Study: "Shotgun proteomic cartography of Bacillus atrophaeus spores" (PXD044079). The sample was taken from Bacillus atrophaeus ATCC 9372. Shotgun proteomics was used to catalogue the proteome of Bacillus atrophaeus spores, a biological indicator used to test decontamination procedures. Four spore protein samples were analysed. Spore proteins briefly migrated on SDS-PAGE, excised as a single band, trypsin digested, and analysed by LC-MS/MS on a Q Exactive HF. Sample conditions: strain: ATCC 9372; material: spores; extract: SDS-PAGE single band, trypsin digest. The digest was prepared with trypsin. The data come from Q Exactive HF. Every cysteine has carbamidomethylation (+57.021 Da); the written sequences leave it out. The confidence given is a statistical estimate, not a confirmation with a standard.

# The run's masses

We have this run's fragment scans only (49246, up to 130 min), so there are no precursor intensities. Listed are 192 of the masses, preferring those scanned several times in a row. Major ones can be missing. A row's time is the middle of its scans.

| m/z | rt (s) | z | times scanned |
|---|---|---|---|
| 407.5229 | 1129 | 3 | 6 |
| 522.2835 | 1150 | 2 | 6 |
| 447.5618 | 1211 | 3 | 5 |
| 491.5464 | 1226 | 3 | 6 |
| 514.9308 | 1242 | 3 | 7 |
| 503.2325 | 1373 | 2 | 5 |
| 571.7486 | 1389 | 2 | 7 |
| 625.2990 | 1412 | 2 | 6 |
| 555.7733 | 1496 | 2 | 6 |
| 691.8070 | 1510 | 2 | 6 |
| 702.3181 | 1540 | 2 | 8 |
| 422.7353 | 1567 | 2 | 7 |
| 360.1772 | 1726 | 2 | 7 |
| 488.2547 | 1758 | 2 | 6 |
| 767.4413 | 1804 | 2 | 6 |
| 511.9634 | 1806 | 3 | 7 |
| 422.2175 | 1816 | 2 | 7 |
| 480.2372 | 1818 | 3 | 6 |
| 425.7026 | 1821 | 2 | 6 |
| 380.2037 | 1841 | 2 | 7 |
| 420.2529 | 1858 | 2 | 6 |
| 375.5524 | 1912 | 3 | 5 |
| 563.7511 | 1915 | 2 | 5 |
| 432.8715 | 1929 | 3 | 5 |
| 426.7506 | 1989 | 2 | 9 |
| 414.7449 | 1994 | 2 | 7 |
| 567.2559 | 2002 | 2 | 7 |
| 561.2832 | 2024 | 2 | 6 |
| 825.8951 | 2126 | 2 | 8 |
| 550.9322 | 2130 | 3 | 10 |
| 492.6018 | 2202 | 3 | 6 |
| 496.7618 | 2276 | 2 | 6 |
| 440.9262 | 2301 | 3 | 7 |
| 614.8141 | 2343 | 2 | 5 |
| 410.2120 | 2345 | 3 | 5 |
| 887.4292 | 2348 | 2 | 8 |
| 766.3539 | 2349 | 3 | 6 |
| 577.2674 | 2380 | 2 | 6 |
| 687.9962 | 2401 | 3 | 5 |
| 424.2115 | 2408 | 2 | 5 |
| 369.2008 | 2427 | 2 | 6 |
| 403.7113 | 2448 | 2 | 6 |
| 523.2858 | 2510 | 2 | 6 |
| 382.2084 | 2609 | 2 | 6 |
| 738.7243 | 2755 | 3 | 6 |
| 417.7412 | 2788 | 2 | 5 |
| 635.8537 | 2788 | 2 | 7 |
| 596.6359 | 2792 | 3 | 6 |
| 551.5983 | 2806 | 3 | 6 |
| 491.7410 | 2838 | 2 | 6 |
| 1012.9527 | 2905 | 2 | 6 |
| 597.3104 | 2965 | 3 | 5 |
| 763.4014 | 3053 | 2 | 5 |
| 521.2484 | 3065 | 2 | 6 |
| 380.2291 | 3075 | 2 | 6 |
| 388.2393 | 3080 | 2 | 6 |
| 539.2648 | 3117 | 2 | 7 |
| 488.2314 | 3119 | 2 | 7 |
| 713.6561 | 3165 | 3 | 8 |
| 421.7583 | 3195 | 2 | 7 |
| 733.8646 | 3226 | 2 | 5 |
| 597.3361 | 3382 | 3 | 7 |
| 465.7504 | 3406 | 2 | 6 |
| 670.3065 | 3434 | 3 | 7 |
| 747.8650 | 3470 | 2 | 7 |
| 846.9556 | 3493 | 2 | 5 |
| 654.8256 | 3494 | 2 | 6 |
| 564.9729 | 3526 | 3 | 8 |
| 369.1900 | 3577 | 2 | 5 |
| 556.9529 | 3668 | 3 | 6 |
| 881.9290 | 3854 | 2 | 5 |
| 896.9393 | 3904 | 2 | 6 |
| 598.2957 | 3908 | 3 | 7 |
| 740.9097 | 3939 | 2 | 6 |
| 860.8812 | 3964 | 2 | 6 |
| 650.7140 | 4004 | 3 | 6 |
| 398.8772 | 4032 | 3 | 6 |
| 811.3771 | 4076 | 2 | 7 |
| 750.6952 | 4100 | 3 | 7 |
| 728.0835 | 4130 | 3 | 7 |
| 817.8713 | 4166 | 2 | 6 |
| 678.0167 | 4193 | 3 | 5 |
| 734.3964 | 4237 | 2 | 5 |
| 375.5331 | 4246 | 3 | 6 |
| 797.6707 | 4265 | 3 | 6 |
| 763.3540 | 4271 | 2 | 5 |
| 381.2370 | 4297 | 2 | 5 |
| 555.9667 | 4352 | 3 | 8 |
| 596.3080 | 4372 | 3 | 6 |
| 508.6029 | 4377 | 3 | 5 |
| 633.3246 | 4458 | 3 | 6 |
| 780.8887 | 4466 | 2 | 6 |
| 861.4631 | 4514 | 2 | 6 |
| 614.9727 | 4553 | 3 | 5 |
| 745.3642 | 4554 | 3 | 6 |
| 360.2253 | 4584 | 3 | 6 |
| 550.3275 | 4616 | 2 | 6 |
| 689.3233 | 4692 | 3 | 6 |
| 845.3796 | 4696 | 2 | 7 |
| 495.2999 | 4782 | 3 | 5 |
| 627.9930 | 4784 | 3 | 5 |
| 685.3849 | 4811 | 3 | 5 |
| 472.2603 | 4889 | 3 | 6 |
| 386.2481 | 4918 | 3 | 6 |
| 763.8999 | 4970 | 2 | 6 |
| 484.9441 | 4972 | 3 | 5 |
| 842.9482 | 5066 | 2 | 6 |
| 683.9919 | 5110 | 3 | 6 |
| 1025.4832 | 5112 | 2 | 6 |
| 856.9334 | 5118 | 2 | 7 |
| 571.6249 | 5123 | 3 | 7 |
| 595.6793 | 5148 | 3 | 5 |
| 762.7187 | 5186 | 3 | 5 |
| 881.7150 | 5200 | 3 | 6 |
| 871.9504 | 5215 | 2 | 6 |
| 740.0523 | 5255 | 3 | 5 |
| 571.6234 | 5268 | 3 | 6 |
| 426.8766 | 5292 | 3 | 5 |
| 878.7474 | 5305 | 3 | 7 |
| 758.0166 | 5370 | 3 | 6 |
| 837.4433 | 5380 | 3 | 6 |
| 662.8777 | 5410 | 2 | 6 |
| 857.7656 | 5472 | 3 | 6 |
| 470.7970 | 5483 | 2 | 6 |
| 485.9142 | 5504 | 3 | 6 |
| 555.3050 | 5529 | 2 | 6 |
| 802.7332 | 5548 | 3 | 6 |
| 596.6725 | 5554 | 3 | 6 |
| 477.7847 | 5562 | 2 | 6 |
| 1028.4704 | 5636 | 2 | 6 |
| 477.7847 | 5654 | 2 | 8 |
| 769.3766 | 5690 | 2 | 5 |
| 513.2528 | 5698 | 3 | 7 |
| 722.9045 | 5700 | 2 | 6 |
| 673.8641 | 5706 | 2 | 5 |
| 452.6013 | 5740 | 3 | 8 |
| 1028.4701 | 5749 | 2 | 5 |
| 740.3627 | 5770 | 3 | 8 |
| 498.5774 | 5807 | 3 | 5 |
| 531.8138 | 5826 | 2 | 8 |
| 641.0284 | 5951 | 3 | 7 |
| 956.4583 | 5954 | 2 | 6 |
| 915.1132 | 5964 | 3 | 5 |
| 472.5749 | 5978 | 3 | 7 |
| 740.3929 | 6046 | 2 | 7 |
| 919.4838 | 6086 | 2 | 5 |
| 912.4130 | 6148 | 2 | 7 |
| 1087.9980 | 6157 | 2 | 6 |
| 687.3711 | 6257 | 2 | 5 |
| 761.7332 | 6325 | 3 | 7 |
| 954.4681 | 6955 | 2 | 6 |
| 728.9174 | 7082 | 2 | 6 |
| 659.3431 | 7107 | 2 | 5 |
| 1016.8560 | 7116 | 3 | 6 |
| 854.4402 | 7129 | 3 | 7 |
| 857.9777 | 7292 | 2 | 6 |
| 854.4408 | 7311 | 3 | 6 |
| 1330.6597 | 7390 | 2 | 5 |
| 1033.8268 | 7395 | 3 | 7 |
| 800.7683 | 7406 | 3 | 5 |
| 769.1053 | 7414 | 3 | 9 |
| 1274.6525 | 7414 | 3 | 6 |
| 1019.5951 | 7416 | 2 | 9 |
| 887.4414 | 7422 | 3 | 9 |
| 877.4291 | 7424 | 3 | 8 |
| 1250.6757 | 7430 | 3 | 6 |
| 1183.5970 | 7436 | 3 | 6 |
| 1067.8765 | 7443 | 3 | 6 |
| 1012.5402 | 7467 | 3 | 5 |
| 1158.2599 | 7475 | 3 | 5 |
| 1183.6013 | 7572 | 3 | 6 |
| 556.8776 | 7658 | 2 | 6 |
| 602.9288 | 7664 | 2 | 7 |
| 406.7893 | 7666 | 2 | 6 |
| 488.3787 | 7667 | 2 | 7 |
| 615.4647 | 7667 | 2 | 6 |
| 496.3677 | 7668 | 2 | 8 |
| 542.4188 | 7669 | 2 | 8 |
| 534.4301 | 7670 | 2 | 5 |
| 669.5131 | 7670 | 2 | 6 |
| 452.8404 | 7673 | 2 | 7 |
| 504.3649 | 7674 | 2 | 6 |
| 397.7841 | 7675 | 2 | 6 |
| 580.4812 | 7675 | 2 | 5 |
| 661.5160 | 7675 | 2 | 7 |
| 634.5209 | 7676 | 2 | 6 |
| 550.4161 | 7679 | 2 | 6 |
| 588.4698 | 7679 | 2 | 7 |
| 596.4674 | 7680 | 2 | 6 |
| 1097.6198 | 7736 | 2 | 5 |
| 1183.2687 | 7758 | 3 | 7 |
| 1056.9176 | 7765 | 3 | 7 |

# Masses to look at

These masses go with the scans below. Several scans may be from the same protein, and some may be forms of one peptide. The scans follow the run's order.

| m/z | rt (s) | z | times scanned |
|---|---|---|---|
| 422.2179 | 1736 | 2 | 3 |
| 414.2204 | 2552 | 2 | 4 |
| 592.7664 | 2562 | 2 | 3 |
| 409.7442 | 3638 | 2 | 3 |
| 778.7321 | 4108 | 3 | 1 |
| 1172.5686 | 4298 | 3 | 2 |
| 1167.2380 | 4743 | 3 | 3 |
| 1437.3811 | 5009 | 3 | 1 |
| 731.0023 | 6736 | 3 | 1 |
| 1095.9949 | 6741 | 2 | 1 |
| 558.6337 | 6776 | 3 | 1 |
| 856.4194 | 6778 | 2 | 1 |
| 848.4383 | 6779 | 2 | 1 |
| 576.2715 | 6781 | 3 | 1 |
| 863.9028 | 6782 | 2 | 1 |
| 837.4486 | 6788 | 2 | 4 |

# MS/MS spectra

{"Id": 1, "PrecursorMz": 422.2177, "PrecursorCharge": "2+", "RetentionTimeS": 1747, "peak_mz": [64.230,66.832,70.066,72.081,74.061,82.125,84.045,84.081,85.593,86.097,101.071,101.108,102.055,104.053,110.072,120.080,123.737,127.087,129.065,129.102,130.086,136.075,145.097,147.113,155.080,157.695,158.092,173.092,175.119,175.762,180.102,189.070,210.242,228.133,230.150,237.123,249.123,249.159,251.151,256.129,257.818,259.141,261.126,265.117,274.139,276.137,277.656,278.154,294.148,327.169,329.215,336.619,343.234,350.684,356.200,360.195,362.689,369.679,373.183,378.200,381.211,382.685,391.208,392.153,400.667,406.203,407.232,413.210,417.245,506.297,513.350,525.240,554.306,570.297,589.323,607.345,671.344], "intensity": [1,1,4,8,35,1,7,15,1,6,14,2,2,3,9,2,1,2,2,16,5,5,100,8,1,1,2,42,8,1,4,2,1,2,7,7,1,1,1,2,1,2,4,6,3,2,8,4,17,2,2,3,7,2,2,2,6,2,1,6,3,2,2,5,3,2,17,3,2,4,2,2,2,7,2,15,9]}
Putative IDs:
#1 TATYLM(ox)K | near certain, 99%
Protein: Spore coat protein (BATR1942_02180, A0ABM5LUP9)
Marked peaks: {"74.061": "a1", "84.081": "Imm-K-NH3", "86.097": "Imm-L/I", "101.108": "Imm-K", "104.053": "Imm-M", "129.102": "y1-H2O", "130.086": "y1-NH3", "136.075": "Imm-Y", "145.097": "a2", "147.113": "y1", "155.080": "b2-H2O", "173.092": "b2", "230.150": "y2-CH4SO", "237.123": "TY-CO internal", "256.129": "b3-H2O", "261.126": "LM(ox) internal", "265.117": "TY internal", "274.139": "b3", "276.137": "y2-H2O", "294.148": "y2", "327.169": "y5-H2O++", "343.234": "y3-CH4SO", "362.689": "y6-H2O++", "378.200": "TYL internal", "407.232": "y3", "413.210": "parent-H2O++", "506.297": "y4-CH4SO", "525.240": "TYLM(ox) internal", "570.297": "y4", "607.345": "y5-CH4SO", "671.344": "y5"}

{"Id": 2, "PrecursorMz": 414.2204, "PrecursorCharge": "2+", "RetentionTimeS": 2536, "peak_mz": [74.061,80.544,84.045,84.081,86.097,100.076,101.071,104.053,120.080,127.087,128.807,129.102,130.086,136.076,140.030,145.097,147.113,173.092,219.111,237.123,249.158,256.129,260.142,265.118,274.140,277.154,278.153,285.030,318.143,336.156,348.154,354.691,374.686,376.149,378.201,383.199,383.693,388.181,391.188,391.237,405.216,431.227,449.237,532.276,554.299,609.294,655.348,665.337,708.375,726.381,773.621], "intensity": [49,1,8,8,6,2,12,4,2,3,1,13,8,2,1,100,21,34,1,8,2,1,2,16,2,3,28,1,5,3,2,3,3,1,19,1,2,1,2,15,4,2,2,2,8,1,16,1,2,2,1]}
Relative to scan 1, this peptide measures about 15.99 Da lighter. The peaks in common include scan 1's b2, b3 and y1. Moved by the same mass: that scan's y2 to 278.153, y3 to 391.237, y4 to 554.299, y5 to 655.348.
Putative IDs:
#1 TATYLMK | near certain, 98%
Protein: Spore coat protein (BATR1942_02180, A0ABM5LUP9)
Marked peaks: {"74.061": "a1", "84.081": "Imm-K-NH3", "86.097": "Imm-L/I", "104.053": "Imm-M", "129.102": "y1-H2O", "130.086": "y1-NH3", "136.076": "Imm-Y", "145.097": "a2", "147.113": "y1", "173.092": "b2", "237.123": "TY-CO internal", "249.158": "YL-CO internal", "256.129": "b3-H2O", "260.142": "y2-H2O", "265.118": "TY internal", "274.140": "b3", "277.154": "YL internal", "278.153": "y2", "318.143": "ATY-H2O internal", "336.156": "ATY internal", "354.691": "y6-H2O++", "378.201": "TYL internal", "391.237": "y3", "405.216": "parent-H2O++", "449.237": "ATYL internal", "532.276": "b5-H2O", "554.299": "y4", "655.348": "y5", "708.375": "y6-H2O", "726.381": "y6"}

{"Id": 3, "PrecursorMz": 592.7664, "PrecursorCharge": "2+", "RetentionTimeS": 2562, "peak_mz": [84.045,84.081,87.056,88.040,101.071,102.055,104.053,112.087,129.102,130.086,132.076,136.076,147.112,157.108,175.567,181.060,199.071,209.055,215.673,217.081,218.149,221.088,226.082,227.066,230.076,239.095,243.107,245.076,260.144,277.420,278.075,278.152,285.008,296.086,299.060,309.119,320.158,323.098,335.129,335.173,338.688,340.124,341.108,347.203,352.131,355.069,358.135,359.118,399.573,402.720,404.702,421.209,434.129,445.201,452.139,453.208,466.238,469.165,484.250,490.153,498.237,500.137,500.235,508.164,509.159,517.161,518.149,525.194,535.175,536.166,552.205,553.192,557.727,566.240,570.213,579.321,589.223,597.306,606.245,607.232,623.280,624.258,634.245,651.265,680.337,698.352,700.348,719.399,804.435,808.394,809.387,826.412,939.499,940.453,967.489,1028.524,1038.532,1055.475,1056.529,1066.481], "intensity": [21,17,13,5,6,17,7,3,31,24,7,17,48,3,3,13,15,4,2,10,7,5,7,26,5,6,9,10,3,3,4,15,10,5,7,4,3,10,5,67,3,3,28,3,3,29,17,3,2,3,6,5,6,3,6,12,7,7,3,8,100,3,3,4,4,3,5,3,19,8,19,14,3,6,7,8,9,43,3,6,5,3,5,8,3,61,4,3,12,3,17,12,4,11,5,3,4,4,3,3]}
Putative IDs:
#1 EDNQTVYGMK | near certain, 99%
Protein: Spore coat protein (BATR1942_02180, A0ABM5LUP9)
Marked peaks: {"84.045": "Imm-E-H2O", "84.081": "Imm-K-NH3", "87.056": "Imm-N", "88.040": "Imm-D", "101.071": "Imm-Q", "102.055": "a1", "104.053": "Imm-M", "129.102": "y1-H2O", "130.086": "y1-NH3", "136.076": "Imm-Y", "147.112": "y1", "217.081": "a2", "227.066": "b2-H2O", "230.076": "DN internal", "243.107": "NQ internal", "245.076": "b2", "260.144": "y2-H2O", "278.152": "y2", "320.158": "VYG internal", "335.173": "y3", "341.108": "b3-H2O", "352.131": "YGM internal", "358.135": "DNQ internal", "359.118": "b3", "404.702": "y7-H2O++", "421.209": "TVYG internal", "469.165": "b4-H2O", "498.237": "y4", "570.213": "b5-H2O", "597.306": "y5", "680.337": "y6-H2O", "698.352": "y6", "808.394": "y7-H2O", "809.387": "y7-NH3", "826.412": "y7", "940.453": "y8", "1055.475": "y9"}

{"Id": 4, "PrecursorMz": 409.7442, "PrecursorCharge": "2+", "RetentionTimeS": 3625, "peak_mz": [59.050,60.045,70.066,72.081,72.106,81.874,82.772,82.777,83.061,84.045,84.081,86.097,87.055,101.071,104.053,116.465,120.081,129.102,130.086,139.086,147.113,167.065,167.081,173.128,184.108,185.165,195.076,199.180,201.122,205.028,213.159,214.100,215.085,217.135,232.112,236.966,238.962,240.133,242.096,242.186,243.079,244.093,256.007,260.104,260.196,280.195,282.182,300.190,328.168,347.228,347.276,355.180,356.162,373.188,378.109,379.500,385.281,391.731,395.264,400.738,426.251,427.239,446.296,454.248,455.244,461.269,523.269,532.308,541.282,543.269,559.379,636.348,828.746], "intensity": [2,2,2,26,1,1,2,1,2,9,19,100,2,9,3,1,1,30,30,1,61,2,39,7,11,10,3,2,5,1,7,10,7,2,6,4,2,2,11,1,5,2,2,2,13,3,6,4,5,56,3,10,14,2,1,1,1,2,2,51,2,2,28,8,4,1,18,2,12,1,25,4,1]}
Putative IDs:
#1 QMLVSIK | near certain, 99%
Protein: Spore coat protein (BATR1942_02180, A0ABM5LUP9)
Marked peaks: {"60.045": "Imm-S", "72.081": "Imm-V", "84.045": "Imm-Q-NH3", "84.081": "Imm-K-NH3", "86.097": "Imm-L/I", "101.071": "a1", "104.053": "Imm-M", "129.102": "y1-H2O", "130.086": "y1-NH3", "147.113": "y1", "173.128": "SI-CO internal", "185.165": "LV-CO internal", "201.122": "SI internal", "213.159": "LV internal", "232.112": "a2", "242.096": "b2-H2O", "242.186": "y2-H2O", "243.079": "b2-NH3", "260.104": "b2", "260.196": "y2", "280.195": "y5++", "282.182": "LVS-H2O internal", "300.190": "LVS internal", "347.228": "y3", "355.180": "b3-H2O", "356.162": "b3-NH3", "373.188": "b3", "400.738": "parent-H2O++", "446.296": "y4", "454.248": "b4-H2O", "541.282": "b5-H2O", "559.379": "y5"}

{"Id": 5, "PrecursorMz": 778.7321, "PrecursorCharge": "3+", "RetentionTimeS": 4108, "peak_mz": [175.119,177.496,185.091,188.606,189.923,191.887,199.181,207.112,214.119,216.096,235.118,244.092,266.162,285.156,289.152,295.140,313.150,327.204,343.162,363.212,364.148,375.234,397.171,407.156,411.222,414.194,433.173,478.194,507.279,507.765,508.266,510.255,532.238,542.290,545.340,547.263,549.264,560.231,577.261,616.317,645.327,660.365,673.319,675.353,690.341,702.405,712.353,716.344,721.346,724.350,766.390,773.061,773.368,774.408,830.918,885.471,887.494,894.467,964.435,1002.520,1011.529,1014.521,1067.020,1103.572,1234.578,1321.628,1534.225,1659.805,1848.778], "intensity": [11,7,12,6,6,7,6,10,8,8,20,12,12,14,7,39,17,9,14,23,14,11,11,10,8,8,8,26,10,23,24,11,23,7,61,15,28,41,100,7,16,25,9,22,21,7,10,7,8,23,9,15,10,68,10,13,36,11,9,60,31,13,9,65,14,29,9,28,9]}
Putative IDs:
#1 PSQPHKPLQSMTDINDGLISR | near certain, 99%
Protein: Spore coat protein (BATR1942_02180, A0ABM5LUP9)
Marked peaks: {"175.119": "y1", "185.091": "b2", "216.096": "SQ internal", "235.118": "PH internal", "266.162": "HK internal", "285.156": "a3", "295.140": "b3-H2O", "313.150": "b3", "343.162": "DIN internal", "363.212": "PHK internal", "375.234": "y3", "507.279": "b9++", "542.290": "b10-NH3++", "545.340": "y5", "547.263": "b5", "616.317": "b11++", "660.365": "y6", "675.353": "b6", "716.344": "y13-H2O++", "724.350": "b13++", "773.061": "parent-NH3+++", "773.368": "y14-NH3++", "774.408": "y7", "885.471": "y16-H2O++", "887.494": "y8", "894.467": "y16++", "1002.520": "y9", "1011.529": "y18++", "1103.572": "y10", "1321.628": "y12"}

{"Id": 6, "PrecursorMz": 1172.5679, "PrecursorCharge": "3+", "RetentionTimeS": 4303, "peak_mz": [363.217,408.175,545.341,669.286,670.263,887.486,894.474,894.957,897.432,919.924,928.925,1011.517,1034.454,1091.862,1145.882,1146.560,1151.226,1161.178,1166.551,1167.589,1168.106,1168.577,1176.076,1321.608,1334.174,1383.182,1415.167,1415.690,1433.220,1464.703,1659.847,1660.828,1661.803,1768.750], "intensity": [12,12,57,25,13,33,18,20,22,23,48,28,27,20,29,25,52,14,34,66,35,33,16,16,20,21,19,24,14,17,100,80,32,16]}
Compared with scan 5, the neutral mass is about 1181.51 Da heavier. The peaks in common include that scan's y5, y8, y16++ and y18++.
Putative IDs:
#1 EDNQTVYGM(ox)KPSQPHKPLQSMTDINDGLISR | toss-up, 60%
#2 something unlisted | toss-up, 40%
Protein: Spore coat protein (BATR1942_02180, A0ABM5LUP9), if the peptide is right
Marked peaks: {"545.341": "y5", "669.286": "b6-H2O", "670.263": "b6-NH3", "887.486": "y8", "894.474": "y16++", "919.924": "b16-H2O++", "928.925": "b16++", "1011.517": "y18++", "1151.226": "parent-CH4SO+++", "1166.551": "parent-H2O+++", "1167.589": "y21++", "1659.847": "y15"}

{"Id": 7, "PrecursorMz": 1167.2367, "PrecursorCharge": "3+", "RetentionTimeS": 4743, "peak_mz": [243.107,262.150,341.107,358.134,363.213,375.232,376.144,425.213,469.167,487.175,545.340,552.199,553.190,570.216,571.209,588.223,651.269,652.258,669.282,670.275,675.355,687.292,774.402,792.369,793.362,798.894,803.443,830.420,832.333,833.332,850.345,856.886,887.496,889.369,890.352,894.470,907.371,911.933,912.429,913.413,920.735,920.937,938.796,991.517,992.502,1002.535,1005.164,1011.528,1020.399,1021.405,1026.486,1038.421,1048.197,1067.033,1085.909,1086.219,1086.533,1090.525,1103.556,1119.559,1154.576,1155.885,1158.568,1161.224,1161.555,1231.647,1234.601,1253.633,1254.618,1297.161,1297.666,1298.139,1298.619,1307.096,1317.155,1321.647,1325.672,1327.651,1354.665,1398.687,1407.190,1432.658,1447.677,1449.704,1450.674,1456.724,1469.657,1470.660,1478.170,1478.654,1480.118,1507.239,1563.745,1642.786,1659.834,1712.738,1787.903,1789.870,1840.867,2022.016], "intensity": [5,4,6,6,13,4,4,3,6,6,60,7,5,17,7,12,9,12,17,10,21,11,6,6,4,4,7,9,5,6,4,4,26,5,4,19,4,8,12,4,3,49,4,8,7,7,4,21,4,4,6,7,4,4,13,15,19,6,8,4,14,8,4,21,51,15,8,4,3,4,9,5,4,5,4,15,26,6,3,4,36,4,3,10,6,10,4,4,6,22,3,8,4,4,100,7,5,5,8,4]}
Against scan 5, the neutral mass is about 1165.51 Da heavier. Recurring here: scan 5's y5, y7, y8, y9, y10, y12, y16++ and y18++. Shifted by that mass, divided by the ion's charge: scan 5's b3 to 1478.654 (b13 here), b6 to 1840.867 (b16 here), b13++ to 1307.096 (b23++ here).
Putative IDs:
#1 EDNQTVYGMKPSQPHKPLQSMTDINDGLISR | near certain, 99%
Protein: Spore coat protein (BATR1942_02180, A0ABM5LUP9)
Marked peaks: {"243.107": "NQ internal", "262.150": "y2", "341.107": "b3-H2O", "358.134": "DNQ internal", "363.213": "PHK internal", "375.232": "y3", "469.167": "b4-H2O", "487.175": "b4", "545.340": "y5", "570.216": "b5-H2O", "571.209": "b5-NH3", "588.223": "b5", "669.282": "b6-H2O", "670.275": "b6-NH3", "675.355": "PSQPHK internal", "687.292": "b6", "774.402": "y7", "830.420": "y15++", "832.333": "b7-H2O", "833.332": "b7-NH3", "850.345": "b7", "856.886": "b15++", "887.496": "y8", "889.369": "b8-H2O", "890.352": "b8-NH3", "894.470": "y16++", "907.371": "b8", "911.933": "b16-H2O++", "912.429": "b16-NH3++", "920.937": "b16++", "1002.535": "y9", "1011.528": "y18++", "1020.399": "b9-H2O", "1021.405": "b9-NH3", "1038.421": "b9", "1067.033": "y19-NH3++", "1086.533": "y10-NH3", "1103.556": "y10", "1161.224": "parent-H2O+++", "1161.555": "parent-NH3+++", "1231.647": "y22++", "1234.601": "y11", "1297.161": "y23++", "1297.666": "y23++ 13C", "1298.619": "b23-NH3++", "1307.096": "b23++", "1317.155": "y24-NH3++", "1321.647": "y12", "1325.672": "y24++", "1354.665": "b24-H2O++", "1398.687": "y25-NH3++", "1407.190": "y25++", "1432.658": "y13-NH3", "1449.704": "y13", "1456.724": "y26++", "1469.657": "b26-NH3++", "1478.170": "b26++", "1478.654": "b13", "1507.239": "y27++", "1642.786": "y15-NH3", "1659.834": "y15", "1712.738": "b15", "1787.903": "y16", "1840.867": "b16", "2022.016": "y18"}

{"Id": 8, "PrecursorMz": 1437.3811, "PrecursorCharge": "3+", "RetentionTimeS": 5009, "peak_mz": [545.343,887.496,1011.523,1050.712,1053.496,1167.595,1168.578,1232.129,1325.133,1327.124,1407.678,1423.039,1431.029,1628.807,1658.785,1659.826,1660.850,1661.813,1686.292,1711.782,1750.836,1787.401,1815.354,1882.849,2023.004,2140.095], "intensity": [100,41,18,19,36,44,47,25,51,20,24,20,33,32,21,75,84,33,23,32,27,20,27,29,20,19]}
Putative IDs:
#1 TATYLMKEDNQTVYGMKPSQPHKPLQSMTDINDGLISR with an M+2 precursor | toss-up, 40%
#2 TATYLMKEDN(deam)QTVYGMKPSQPHKPLQSMTDINDGLISR with an M+1 precursor | long shot, 15%
#3 TATYLMKEDNQ(deam)TVYGMKPSQPHKPLQSMTDINDGLISR with an M+1 precursor | long shot, 5%
#4 something unlisted | toss-up, 40%
The 1 Da shift has two readings: isotope or deamidation.
Protein: Spore coat protein (BATR1942_02180, A0ABM5LUP9), if the peptide is right
Marked peaks (first sequence): {"545.343": "y5", "887.496": "y8", "1011.523": "y18++", "1053.496": "b9", "1167.595": "y21++", "1325.133": "b23++", "1431.029": "parent-NH3+++", "1658.785": "b14", "1659.826": "y15"}

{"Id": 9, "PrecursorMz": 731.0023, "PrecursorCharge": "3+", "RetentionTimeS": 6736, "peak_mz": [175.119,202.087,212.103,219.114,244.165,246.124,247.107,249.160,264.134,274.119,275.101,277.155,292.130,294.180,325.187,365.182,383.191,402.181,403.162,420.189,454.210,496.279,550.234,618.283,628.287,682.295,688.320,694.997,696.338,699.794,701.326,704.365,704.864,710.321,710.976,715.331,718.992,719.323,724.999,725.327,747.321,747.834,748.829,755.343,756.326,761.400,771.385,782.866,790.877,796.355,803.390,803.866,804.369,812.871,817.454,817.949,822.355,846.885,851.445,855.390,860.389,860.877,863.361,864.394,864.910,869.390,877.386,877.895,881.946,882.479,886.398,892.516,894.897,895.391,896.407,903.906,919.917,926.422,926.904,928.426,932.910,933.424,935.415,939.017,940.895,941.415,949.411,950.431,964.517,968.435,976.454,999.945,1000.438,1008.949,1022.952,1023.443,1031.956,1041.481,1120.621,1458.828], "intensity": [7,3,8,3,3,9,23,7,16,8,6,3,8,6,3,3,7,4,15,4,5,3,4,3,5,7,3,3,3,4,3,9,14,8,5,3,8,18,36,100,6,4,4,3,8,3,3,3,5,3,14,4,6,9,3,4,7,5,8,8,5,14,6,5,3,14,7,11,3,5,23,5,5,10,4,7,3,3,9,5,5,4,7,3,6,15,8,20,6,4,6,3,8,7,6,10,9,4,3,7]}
Putative IDs:
#1 QYQFILSQYNLTAECFK and a potassium ion in place of a proton (+37.956 Da), position not fixed by the fragments | very likely, 90%
Protein: Spore coat protein (BATR1942_02180, A0ABM5LUP9)
Marked peaks: {"264.134": "a2", "274.119": "b2-H2O", "275.101": "b2-NH3", "277.155": "y2-NH3", "292.130": "b2", "294.180": "y2", "402.181": "b3-H2O", "403.162": "b3-NH3", "420.189": "b3", "454.210": "y3", "550.234": "b4-NH3", "699.794": "y11++", "724.999": "parent-H2O+++", "725.327": "parent-NH3+++", "747.321": "y12-H2O++", "747.834": "y12-NH3++", "756.326": "y12++", "803.866": "y13-H2O++", "804.369": "y13-NH3++", "812.871": "y13++", "877.895": "y14-NH3++", "886.398": "y14++", "941.415": "y15-H2O++", "950.431": "y15++", "1022.952": "y16-H2O++", "1023.443": "y16-NH3++", "1031.956": "y16++"}

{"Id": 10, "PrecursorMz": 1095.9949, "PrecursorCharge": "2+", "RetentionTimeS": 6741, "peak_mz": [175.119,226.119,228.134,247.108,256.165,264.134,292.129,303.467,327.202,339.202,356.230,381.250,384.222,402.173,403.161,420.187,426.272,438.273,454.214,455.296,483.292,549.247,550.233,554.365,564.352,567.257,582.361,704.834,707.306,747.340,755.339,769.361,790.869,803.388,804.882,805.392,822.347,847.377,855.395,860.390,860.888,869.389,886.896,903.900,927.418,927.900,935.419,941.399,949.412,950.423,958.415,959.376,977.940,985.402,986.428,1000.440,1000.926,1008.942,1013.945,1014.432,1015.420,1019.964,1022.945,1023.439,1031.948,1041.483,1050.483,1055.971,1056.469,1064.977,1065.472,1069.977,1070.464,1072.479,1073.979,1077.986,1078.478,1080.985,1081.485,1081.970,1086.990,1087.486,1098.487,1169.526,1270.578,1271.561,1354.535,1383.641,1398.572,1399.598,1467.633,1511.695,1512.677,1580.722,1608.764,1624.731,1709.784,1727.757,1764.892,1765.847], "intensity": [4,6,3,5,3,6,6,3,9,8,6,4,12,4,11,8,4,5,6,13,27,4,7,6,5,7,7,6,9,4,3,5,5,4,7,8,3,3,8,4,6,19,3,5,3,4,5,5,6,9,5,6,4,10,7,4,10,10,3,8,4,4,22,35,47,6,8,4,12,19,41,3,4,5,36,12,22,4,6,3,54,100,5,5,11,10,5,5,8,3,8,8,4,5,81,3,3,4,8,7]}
Putative IDs: not identified

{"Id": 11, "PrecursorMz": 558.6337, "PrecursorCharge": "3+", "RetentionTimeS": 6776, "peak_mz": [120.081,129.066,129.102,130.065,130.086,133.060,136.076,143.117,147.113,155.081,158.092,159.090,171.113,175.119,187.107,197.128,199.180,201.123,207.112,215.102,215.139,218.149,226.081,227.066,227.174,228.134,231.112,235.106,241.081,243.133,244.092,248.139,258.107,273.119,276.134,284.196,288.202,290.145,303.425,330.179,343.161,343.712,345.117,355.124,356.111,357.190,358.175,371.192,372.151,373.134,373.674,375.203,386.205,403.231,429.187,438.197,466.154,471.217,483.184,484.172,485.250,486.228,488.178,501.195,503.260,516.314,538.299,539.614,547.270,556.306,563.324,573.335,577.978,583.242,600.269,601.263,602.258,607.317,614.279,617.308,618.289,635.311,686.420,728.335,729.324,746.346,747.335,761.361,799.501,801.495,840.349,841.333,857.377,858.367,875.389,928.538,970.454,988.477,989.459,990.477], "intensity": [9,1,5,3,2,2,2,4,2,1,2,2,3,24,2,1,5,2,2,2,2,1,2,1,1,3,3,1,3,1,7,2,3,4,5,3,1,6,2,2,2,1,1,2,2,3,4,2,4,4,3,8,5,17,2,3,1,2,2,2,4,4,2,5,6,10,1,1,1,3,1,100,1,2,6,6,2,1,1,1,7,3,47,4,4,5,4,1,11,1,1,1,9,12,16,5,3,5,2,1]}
Putative IDs:
#1 QFVQDQELLGILDR | near certain, 99%
Protein: Spore coat protein (BATR1942_02180, A0ABM5LUP9)
Marked peaks: {"120.081": "Imm-F", "143.117": "LG-CO internal", "158.092": "y1-NH3", "171.113": "LG internal", "175.119": "y1", "199.180": "LL-CO internal", "215.139": "EL-CO internal", "227.174": "LL internal", "228.134": "VQ internal", "243.133": "EL internal", "244.092": "QD internal", "248.139": "a2", "258.107": "QE internal", "273.119": "y2-NH3", "276.134": "b2", "284.196": "LLG internal", "290.145": "y2", "343.161": "VQD internal", "343.712": "y6++", "355.124": "DQE-H2O internal", "357.190": "b3-H2O", "358.175": "b3-NH3", "371.192": "QEL internal", "372.151": "QDQ internal", "373.134": "DQE internal", "375.203": "b3", "386.205": "y3-NH3", "403.231": "y3", "471.217": "VQDQ internal", "485.250": "b4-H2O", "501.195": "QDQE internal", "503.260": "b4", "516.314": "y4", "556.306": "y5-NH3", "573.335": "y5", "601.263": "b5-NH3", "618.289": "b5", "686.420": "y6", "728.335": "b6-H2O", "729.324": "b6-NH3", "746.346": "b6", "799.501": "y7", "857.377": "b7-H2O", "858.367": "b7-NH3", "875.389": "b7", "928.538": "y8", "970.454": "b8-H2O", "988.477": "b8"}

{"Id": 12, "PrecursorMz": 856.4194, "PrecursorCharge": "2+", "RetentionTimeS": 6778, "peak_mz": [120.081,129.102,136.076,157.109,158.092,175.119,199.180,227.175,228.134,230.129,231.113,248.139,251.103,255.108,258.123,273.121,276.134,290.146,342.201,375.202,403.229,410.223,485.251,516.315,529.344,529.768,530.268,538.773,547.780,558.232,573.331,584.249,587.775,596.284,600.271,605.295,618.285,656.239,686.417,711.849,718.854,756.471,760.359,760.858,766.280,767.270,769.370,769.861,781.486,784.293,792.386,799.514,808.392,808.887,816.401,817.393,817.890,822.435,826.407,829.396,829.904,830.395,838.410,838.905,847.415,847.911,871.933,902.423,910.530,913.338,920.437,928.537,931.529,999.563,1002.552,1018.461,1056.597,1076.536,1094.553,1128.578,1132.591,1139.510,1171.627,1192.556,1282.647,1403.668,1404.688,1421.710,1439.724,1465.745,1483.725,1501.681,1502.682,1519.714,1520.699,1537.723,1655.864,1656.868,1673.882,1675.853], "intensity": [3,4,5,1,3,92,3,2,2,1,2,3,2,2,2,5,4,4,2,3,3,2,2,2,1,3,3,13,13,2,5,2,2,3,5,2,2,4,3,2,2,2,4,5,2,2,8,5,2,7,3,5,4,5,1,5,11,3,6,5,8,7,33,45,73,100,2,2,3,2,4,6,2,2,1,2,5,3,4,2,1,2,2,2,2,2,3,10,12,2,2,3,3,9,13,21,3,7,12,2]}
Against scan 11, the neutral mass is about 37.94 Da heavier. Recurring here: that scan's y1, y2, y3, y4, y5, y6, y7 and y8. Shifted by that mass: scan 11's b5 to 656.239, b6 to 784.293, b7 to 913.338.
Putative IDs:
#1 QFVQDQELLGILDR, carrying a calcium ion in place of two protons (+37.947 Da) at an undetermined site | very likely, 90%
Protein: Spore coat protein (BATR1942_02180, A0ABM5LUP9)
Marked peaks: {"120.081": "Imm-F", "157.109": "y1-H2O", "158.092": "y1-NH3", "175.119": "y1", "199.180": "LL-CO internal", "227.175": "LL internal", "228.134": "VQ internal", "248.139": "a2", "258.123": "b2-H2O", "273.121": "y2-NH3", "276.134": "b2", "290.146": "y2", "342.201": "ILD internal", "375.202": "b3", "403.229": "y3", "485.251": "b4-H2O", "516.315": "y4", "573.331": "y5", "596.284": "y10-H2O++", "605.295": "y10++", "656.239": "b5", "686.417": "y6", "718.854": "y12++", "766.280": "b6-H2O", "767.270": "b6-NH3", "781.486": "y7-H2O", "784.293": "b6", "792.386": "y13++", "799.514": "y7", "847.415": "parent-H2O++", "847.911": "parent-NH3++", "910.530": "y8-H2O", "913.338": "b7", "928.537": "y8", "1056.597": "y9", "1139.510": "b9", "1192.556": "y10-NH3", "1404.688": "b12-H2O", "1519.714": "b13-H2O", "1520.699": "b13-NH3", "1537.723": "b13"}

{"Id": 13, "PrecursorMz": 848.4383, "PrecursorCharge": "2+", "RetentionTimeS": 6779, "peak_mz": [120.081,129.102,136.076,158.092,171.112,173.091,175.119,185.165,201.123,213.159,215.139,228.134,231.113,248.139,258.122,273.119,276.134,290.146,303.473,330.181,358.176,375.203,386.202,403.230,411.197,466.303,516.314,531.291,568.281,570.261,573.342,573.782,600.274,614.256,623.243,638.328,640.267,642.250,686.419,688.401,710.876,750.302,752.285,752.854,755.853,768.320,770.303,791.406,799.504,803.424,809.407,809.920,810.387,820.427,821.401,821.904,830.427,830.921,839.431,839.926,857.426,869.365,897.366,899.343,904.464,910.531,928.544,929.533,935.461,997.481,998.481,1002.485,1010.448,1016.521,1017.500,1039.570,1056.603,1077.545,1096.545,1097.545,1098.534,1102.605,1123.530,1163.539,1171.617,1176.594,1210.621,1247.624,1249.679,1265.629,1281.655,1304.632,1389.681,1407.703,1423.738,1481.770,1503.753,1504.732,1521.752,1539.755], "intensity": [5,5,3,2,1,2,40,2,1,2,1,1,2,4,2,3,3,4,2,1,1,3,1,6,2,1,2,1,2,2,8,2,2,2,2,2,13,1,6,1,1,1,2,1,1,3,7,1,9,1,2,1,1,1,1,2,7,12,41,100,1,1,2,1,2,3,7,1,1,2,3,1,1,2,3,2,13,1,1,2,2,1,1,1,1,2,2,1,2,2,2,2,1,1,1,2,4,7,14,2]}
Compared with scan 11, this peptide measures about 21.98 Da heavier. Shared peaks include scan 11's y1, y2, y3, y4, y5, y6, y7 and y8. Moved by the same mass: that scan's b5 to 640.267, b6 to 768.320, b7 to 897.366, b8 to 1010.448.
Putative IDs:
#1 QFVQDQELLGILDR plus a sodium ion in place of a proton (+21.982 Da), site not determined | very likely, 90%
Protein: Spore coat protein (BATR1942_02180, A0ABM5LUP9)
Marked peaks: {"120.081": "Imm-F", "158.092": "y1-NH3", "171.112": "LG internal", "175.119": "y1", "228.134": "VQ internal", "248.139": "a2", "258.122": "b2-H2O", "273.119": "y2-NH3", "276.134": "b2", "290.146": "y2", "358.176": "b3-NH3", "375.203": "b3", "386.202": "y3-NH3", "403.230": "y3", "516.314": "y4", "573.342": "y5", "623.243": "b5-NH3", "640.267": "b5", "686.419": "y6", "710.876": "y12++", "768.320": "b6", "799.504": "y7", "839.431": "parent-H2O++", "839.926": "parent-NH3++", "897.366": "b7", "910.531": "y8-H2O", "928.544": "y8", "1010.448": "b8", "1039.570": "y9-NH3", "1056.603": "y9", "1123.530": "b9", "1163.539": "b10-NH3", "1176.594": "y10-NH3", "1304.632": "y11-NH3", "1503.753": "b13-H2O", "1504.732": "b13-NH3", "1521.752": "b13"}

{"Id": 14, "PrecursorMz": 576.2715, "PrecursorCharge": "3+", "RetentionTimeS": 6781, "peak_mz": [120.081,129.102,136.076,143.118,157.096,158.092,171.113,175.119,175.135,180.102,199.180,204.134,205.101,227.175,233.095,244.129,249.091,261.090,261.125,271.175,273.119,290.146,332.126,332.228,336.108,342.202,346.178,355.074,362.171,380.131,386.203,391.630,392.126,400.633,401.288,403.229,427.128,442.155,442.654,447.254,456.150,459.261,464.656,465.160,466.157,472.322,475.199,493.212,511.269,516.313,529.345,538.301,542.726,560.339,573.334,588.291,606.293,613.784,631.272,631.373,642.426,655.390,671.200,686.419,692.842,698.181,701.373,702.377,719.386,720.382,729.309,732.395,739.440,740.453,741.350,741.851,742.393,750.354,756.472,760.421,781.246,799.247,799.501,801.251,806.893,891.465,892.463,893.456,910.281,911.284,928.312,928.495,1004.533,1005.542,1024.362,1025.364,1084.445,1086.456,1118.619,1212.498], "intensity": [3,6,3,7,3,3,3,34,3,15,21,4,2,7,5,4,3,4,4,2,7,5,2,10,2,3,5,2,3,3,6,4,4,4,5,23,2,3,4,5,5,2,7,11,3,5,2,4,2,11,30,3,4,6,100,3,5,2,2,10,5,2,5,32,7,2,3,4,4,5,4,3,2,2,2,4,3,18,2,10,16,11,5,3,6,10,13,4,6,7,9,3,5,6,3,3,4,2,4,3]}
Relative to scan 11, this peptide measures about 52.91 Da heavier. The peaks in common include that scan's y1, y2, y3, y4, y5, y6 and y7. Shifted by that mass: scan 11's b5 to 671.200.
Putative IDs:
#1 QFVQDQELLGILDR plus an iron(III) ion in place of three protons (+52.911 Da), site not determined | very likely, 90%
Protein: Spore coat protein (BATR1942_02180, A0ABM5LUP9)
Marked peaks: {"120.081": "Imm-F", "143.118": "LG-CO internal", "158.092": "y1-NH3", "171.113": "LG internal", "175.119": "y1", "199.180": "LL-CO internal", "227.175": "LL internal", "273.119": "y2-NH3", "290.146": "y2", "342.202": "ILD internal", "386.203": "y3-NH3", "403.229": "y3", "516.313": "y4", "573.334": "y5", "671.200": "b5", "686.419": "y6", "781.246": "b6-H2O", "799.501": "y7", "910.281": "b7-H2O", "911.284": "b7-H2O 13C", "1024.362": "b8-NH3", "1025.364": "b8-NH3 13C"}

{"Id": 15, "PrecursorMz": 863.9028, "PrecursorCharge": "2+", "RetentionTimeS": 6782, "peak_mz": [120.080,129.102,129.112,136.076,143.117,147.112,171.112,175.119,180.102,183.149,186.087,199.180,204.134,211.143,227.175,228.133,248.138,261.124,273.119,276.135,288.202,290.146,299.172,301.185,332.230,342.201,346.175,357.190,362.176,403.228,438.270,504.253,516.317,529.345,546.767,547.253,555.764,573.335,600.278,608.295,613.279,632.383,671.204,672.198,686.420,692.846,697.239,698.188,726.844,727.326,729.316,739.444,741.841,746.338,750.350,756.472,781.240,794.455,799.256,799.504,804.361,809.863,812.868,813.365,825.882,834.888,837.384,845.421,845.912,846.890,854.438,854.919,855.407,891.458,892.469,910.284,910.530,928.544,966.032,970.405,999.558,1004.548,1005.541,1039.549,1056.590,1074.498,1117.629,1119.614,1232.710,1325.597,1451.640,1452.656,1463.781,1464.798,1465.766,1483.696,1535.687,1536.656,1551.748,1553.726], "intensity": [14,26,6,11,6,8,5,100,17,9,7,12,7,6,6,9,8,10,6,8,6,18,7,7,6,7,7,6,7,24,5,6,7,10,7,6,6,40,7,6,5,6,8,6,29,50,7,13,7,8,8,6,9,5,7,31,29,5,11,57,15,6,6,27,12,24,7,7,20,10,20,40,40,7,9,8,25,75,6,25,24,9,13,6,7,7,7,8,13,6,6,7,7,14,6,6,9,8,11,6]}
Same neutral mass as scan 14, in a different charge state and at about the same time. The peaks in common include that scan's b5, y1, y2, y3, y4, y5, y6 and y7.
Putative IDs:
#1 QFVQDQELLGILDR and an iron(III) ion in place of three protons (+52.911 Da), position not fixed by the fragments | very likely, 90%
Protein: Spore coat protein (BATR1942_02180, A0ABM5LUP9)
Marked peaks: {"120.080": "Imm-F", "129.112": "Imm-R", "175.119": "y1", "248.138": "a2", "273.119": "y2-NH3", "276.135": "b2", "290.146": "y2", "342.201": "ILD internal", "357.190": "b3-H2O", "403.228": "y3", "516.317": "y4", "573.335": "y5", "671.204": "b5", "686.420": "y6", "781.240": "b6-H2O", "799.256": "b6", "799.504": "y7", "910.284": "b7-H2O", "910.530": "y8-H2O", "928.544": "y8", "1056.590": "y9"}

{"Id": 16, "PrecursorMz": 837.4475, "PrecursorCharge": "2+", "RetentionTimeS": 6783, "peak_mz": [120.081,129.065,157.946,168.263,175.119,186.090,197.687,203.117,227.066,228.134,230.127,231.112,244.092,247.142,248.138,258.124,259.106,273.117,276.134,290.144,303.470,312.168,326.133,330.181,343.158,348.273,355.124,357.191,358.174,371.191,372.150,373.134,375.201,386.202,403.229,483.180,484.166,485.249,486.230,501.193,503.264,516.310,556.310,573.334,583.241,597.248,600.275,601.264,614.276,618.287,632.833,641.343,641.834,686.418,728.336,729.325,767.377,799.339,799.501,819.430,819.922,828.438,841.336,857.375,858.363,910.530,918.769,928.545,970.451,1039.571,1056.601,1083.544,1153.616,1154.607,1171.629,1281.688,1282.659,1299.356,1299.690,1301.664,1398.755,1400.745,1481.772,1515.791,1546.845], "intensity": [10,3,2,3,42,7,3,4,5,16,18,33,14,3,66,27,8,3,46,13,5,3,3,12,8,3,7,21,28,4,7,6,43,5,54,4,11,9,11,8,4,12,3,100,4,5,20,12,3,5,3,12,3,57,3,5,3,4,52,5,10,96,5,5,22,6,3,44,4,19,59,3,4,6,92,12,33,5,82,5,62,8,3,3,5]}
Same neutral mass as scan 11, in a different charge state and at about the same time. Recurring here: that scan's y1, y2, y3, y4, y5, y6, y7 and y8.
Putative IDs:
#1 QFVQDQELLGILDR | near certain, 99%
Protein: Spore coat protein (BATR1942_02180, A0ABM5LUP9)
Marked peaks: {"120.081": "Imm-F", "175.119": "y1", "228.134": "VQ internal", "244.092": "QD internal", "247.142": "FV internal", "248.138": "a2", "258.124": "b2-H2O", "259.106": "b2-NH3", "273.117": "y2-NH3", "276.134": "b2", "290.144": "y2", "343.158": "VQD internal", "355.124": "DQE-H2O internal", "357.191": "b3-H2O", "358.174": "b3-NH3", "371.191": "QEL internal", "372.150": "QDQ internal", "373.134": "DQE internal", "375.201": "b3", "386.202": "y3-NH3", "403.229": "y3", "485.249": "b4-H2O", "486.230": "b4-NH3", "501.193": "QDQE internal", "503.264": "b4", "516.310": "y4", "556.310": "y5-NH3", "573.334": "y5", "600.275": "b5-H2O", "601.264": "b5-NH3", "618.287": "b5", "641.343": "y11-H2O++", "641.834": "y11-NH3++", "686.418": "y6", "728.336": "b6-H2O", "729.325": "b6-NH3", "799.501": "y7", "828.438": "parent-H2O++", "857.375": "b7-H2O", "858.363": "b7-NH3", "910.530": "y8-H2O", "928.545": "y8", "1039.571": "y9-NH3", "1056.601": "y9", "1083.544": "b9-H2O", "1153.616": "y10-H2O", "1154.607": "y10-NH3", "1171.629": "y10", "1281.688": "y11-H2O", "1282.659": "y11-NH3", "1299.690": "y11", "1398.755": "y12", "1481.772": "b13-H2O"}

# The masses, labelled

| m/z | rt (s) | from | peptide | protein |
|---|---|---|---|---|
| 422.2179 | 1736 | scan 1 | TATYLM(ox)K | Spore coat protein (A0ABM5LUP9) |
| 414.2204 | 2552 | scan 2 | TATYLMK | Spore coat protein (A0ABM5LUP9) |
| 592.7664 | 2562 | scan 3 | EDNQTVYGMK | Spore coat protein (A0ABM5LUP9) |
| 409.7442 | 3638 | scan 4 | QMLVSIK | Spore coat protein (A0ABM5LUP9) |
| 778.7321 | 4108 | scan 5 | PSQPHKPLQSMTDINDGLISR | Spore coat protein (A0ABM5LUP9) |
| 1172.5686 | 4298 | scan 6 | EDNQTVYGM(ox)KPSQPHKPLQSMTDINDGLISR (uncertain) | Spore coat protein (A0ABM5LUP9), if the peptide is right |
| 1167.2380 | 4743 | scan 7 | EDNQTVYGMKPSQPHKPLQSMTDINDGLISR | Spore coat protein (A0ABM5LUP9) |
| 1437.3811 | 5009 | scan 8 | TATYLMKEDNQTVYGMKPSQPHKPLQSMTDINDGLISR with an M+2 precursor (only a guess) | Spore coat protein (A0ABM5LUP9), if the peptide is right |
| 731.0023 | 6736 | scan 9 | QYQFILSQYNLTAECFK and a potassium ion in place of a proton (+37.956 Da), position not fixed by the fragments | Spore coat protein (A0ABM5LUP9) |
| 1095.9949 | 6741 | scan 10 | unassigned | - |
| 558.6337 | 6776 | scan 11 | QFVQDQELLGILDR | Spore coat protein (A0ABM5LUP9) |
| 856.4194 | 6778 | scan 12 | QFVQDQELLGILDR + a calcium ion in place of two protons (+37.947 Da) (site open) | Spore coat protein (A0ABM5LUP9) |
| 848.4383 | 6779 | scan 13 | QFVQDQELLGILDR plus a sodium ion in place of a proton (+21.982 Da), site not determined | Spore coat protein (A0ABM5LUP9) |
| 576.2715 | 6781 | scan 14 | QFVQDQELLGILDR, carrying an iron(III) ion in place of three protons (+52.911 Da) at an undetermined site | Spore coat protein (A0ABM5LUP9) |
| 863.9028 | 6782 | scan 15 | QFVQDQELLGILDR with an iron(III) ion in place of three protons (+52.911 Da) (unlocalised) | Spore coat protein (A0ABM5LUP9) |
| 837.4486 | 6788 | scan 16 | QFVQDQELLGILDR | Spore coat protein (A0ABM5LUP9) |

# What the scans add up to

- Scans 1, 2, 3, 4, 5, 7, 9, 11, 12, 13, 14, 15 and 16: 7 peptides of Spore coat protein (BATR1942_02180, A0ABM5LUP9). These scans cover residues 23-53 and 62-106 of its 191 residues. Scans 6 and 8 may belong here too.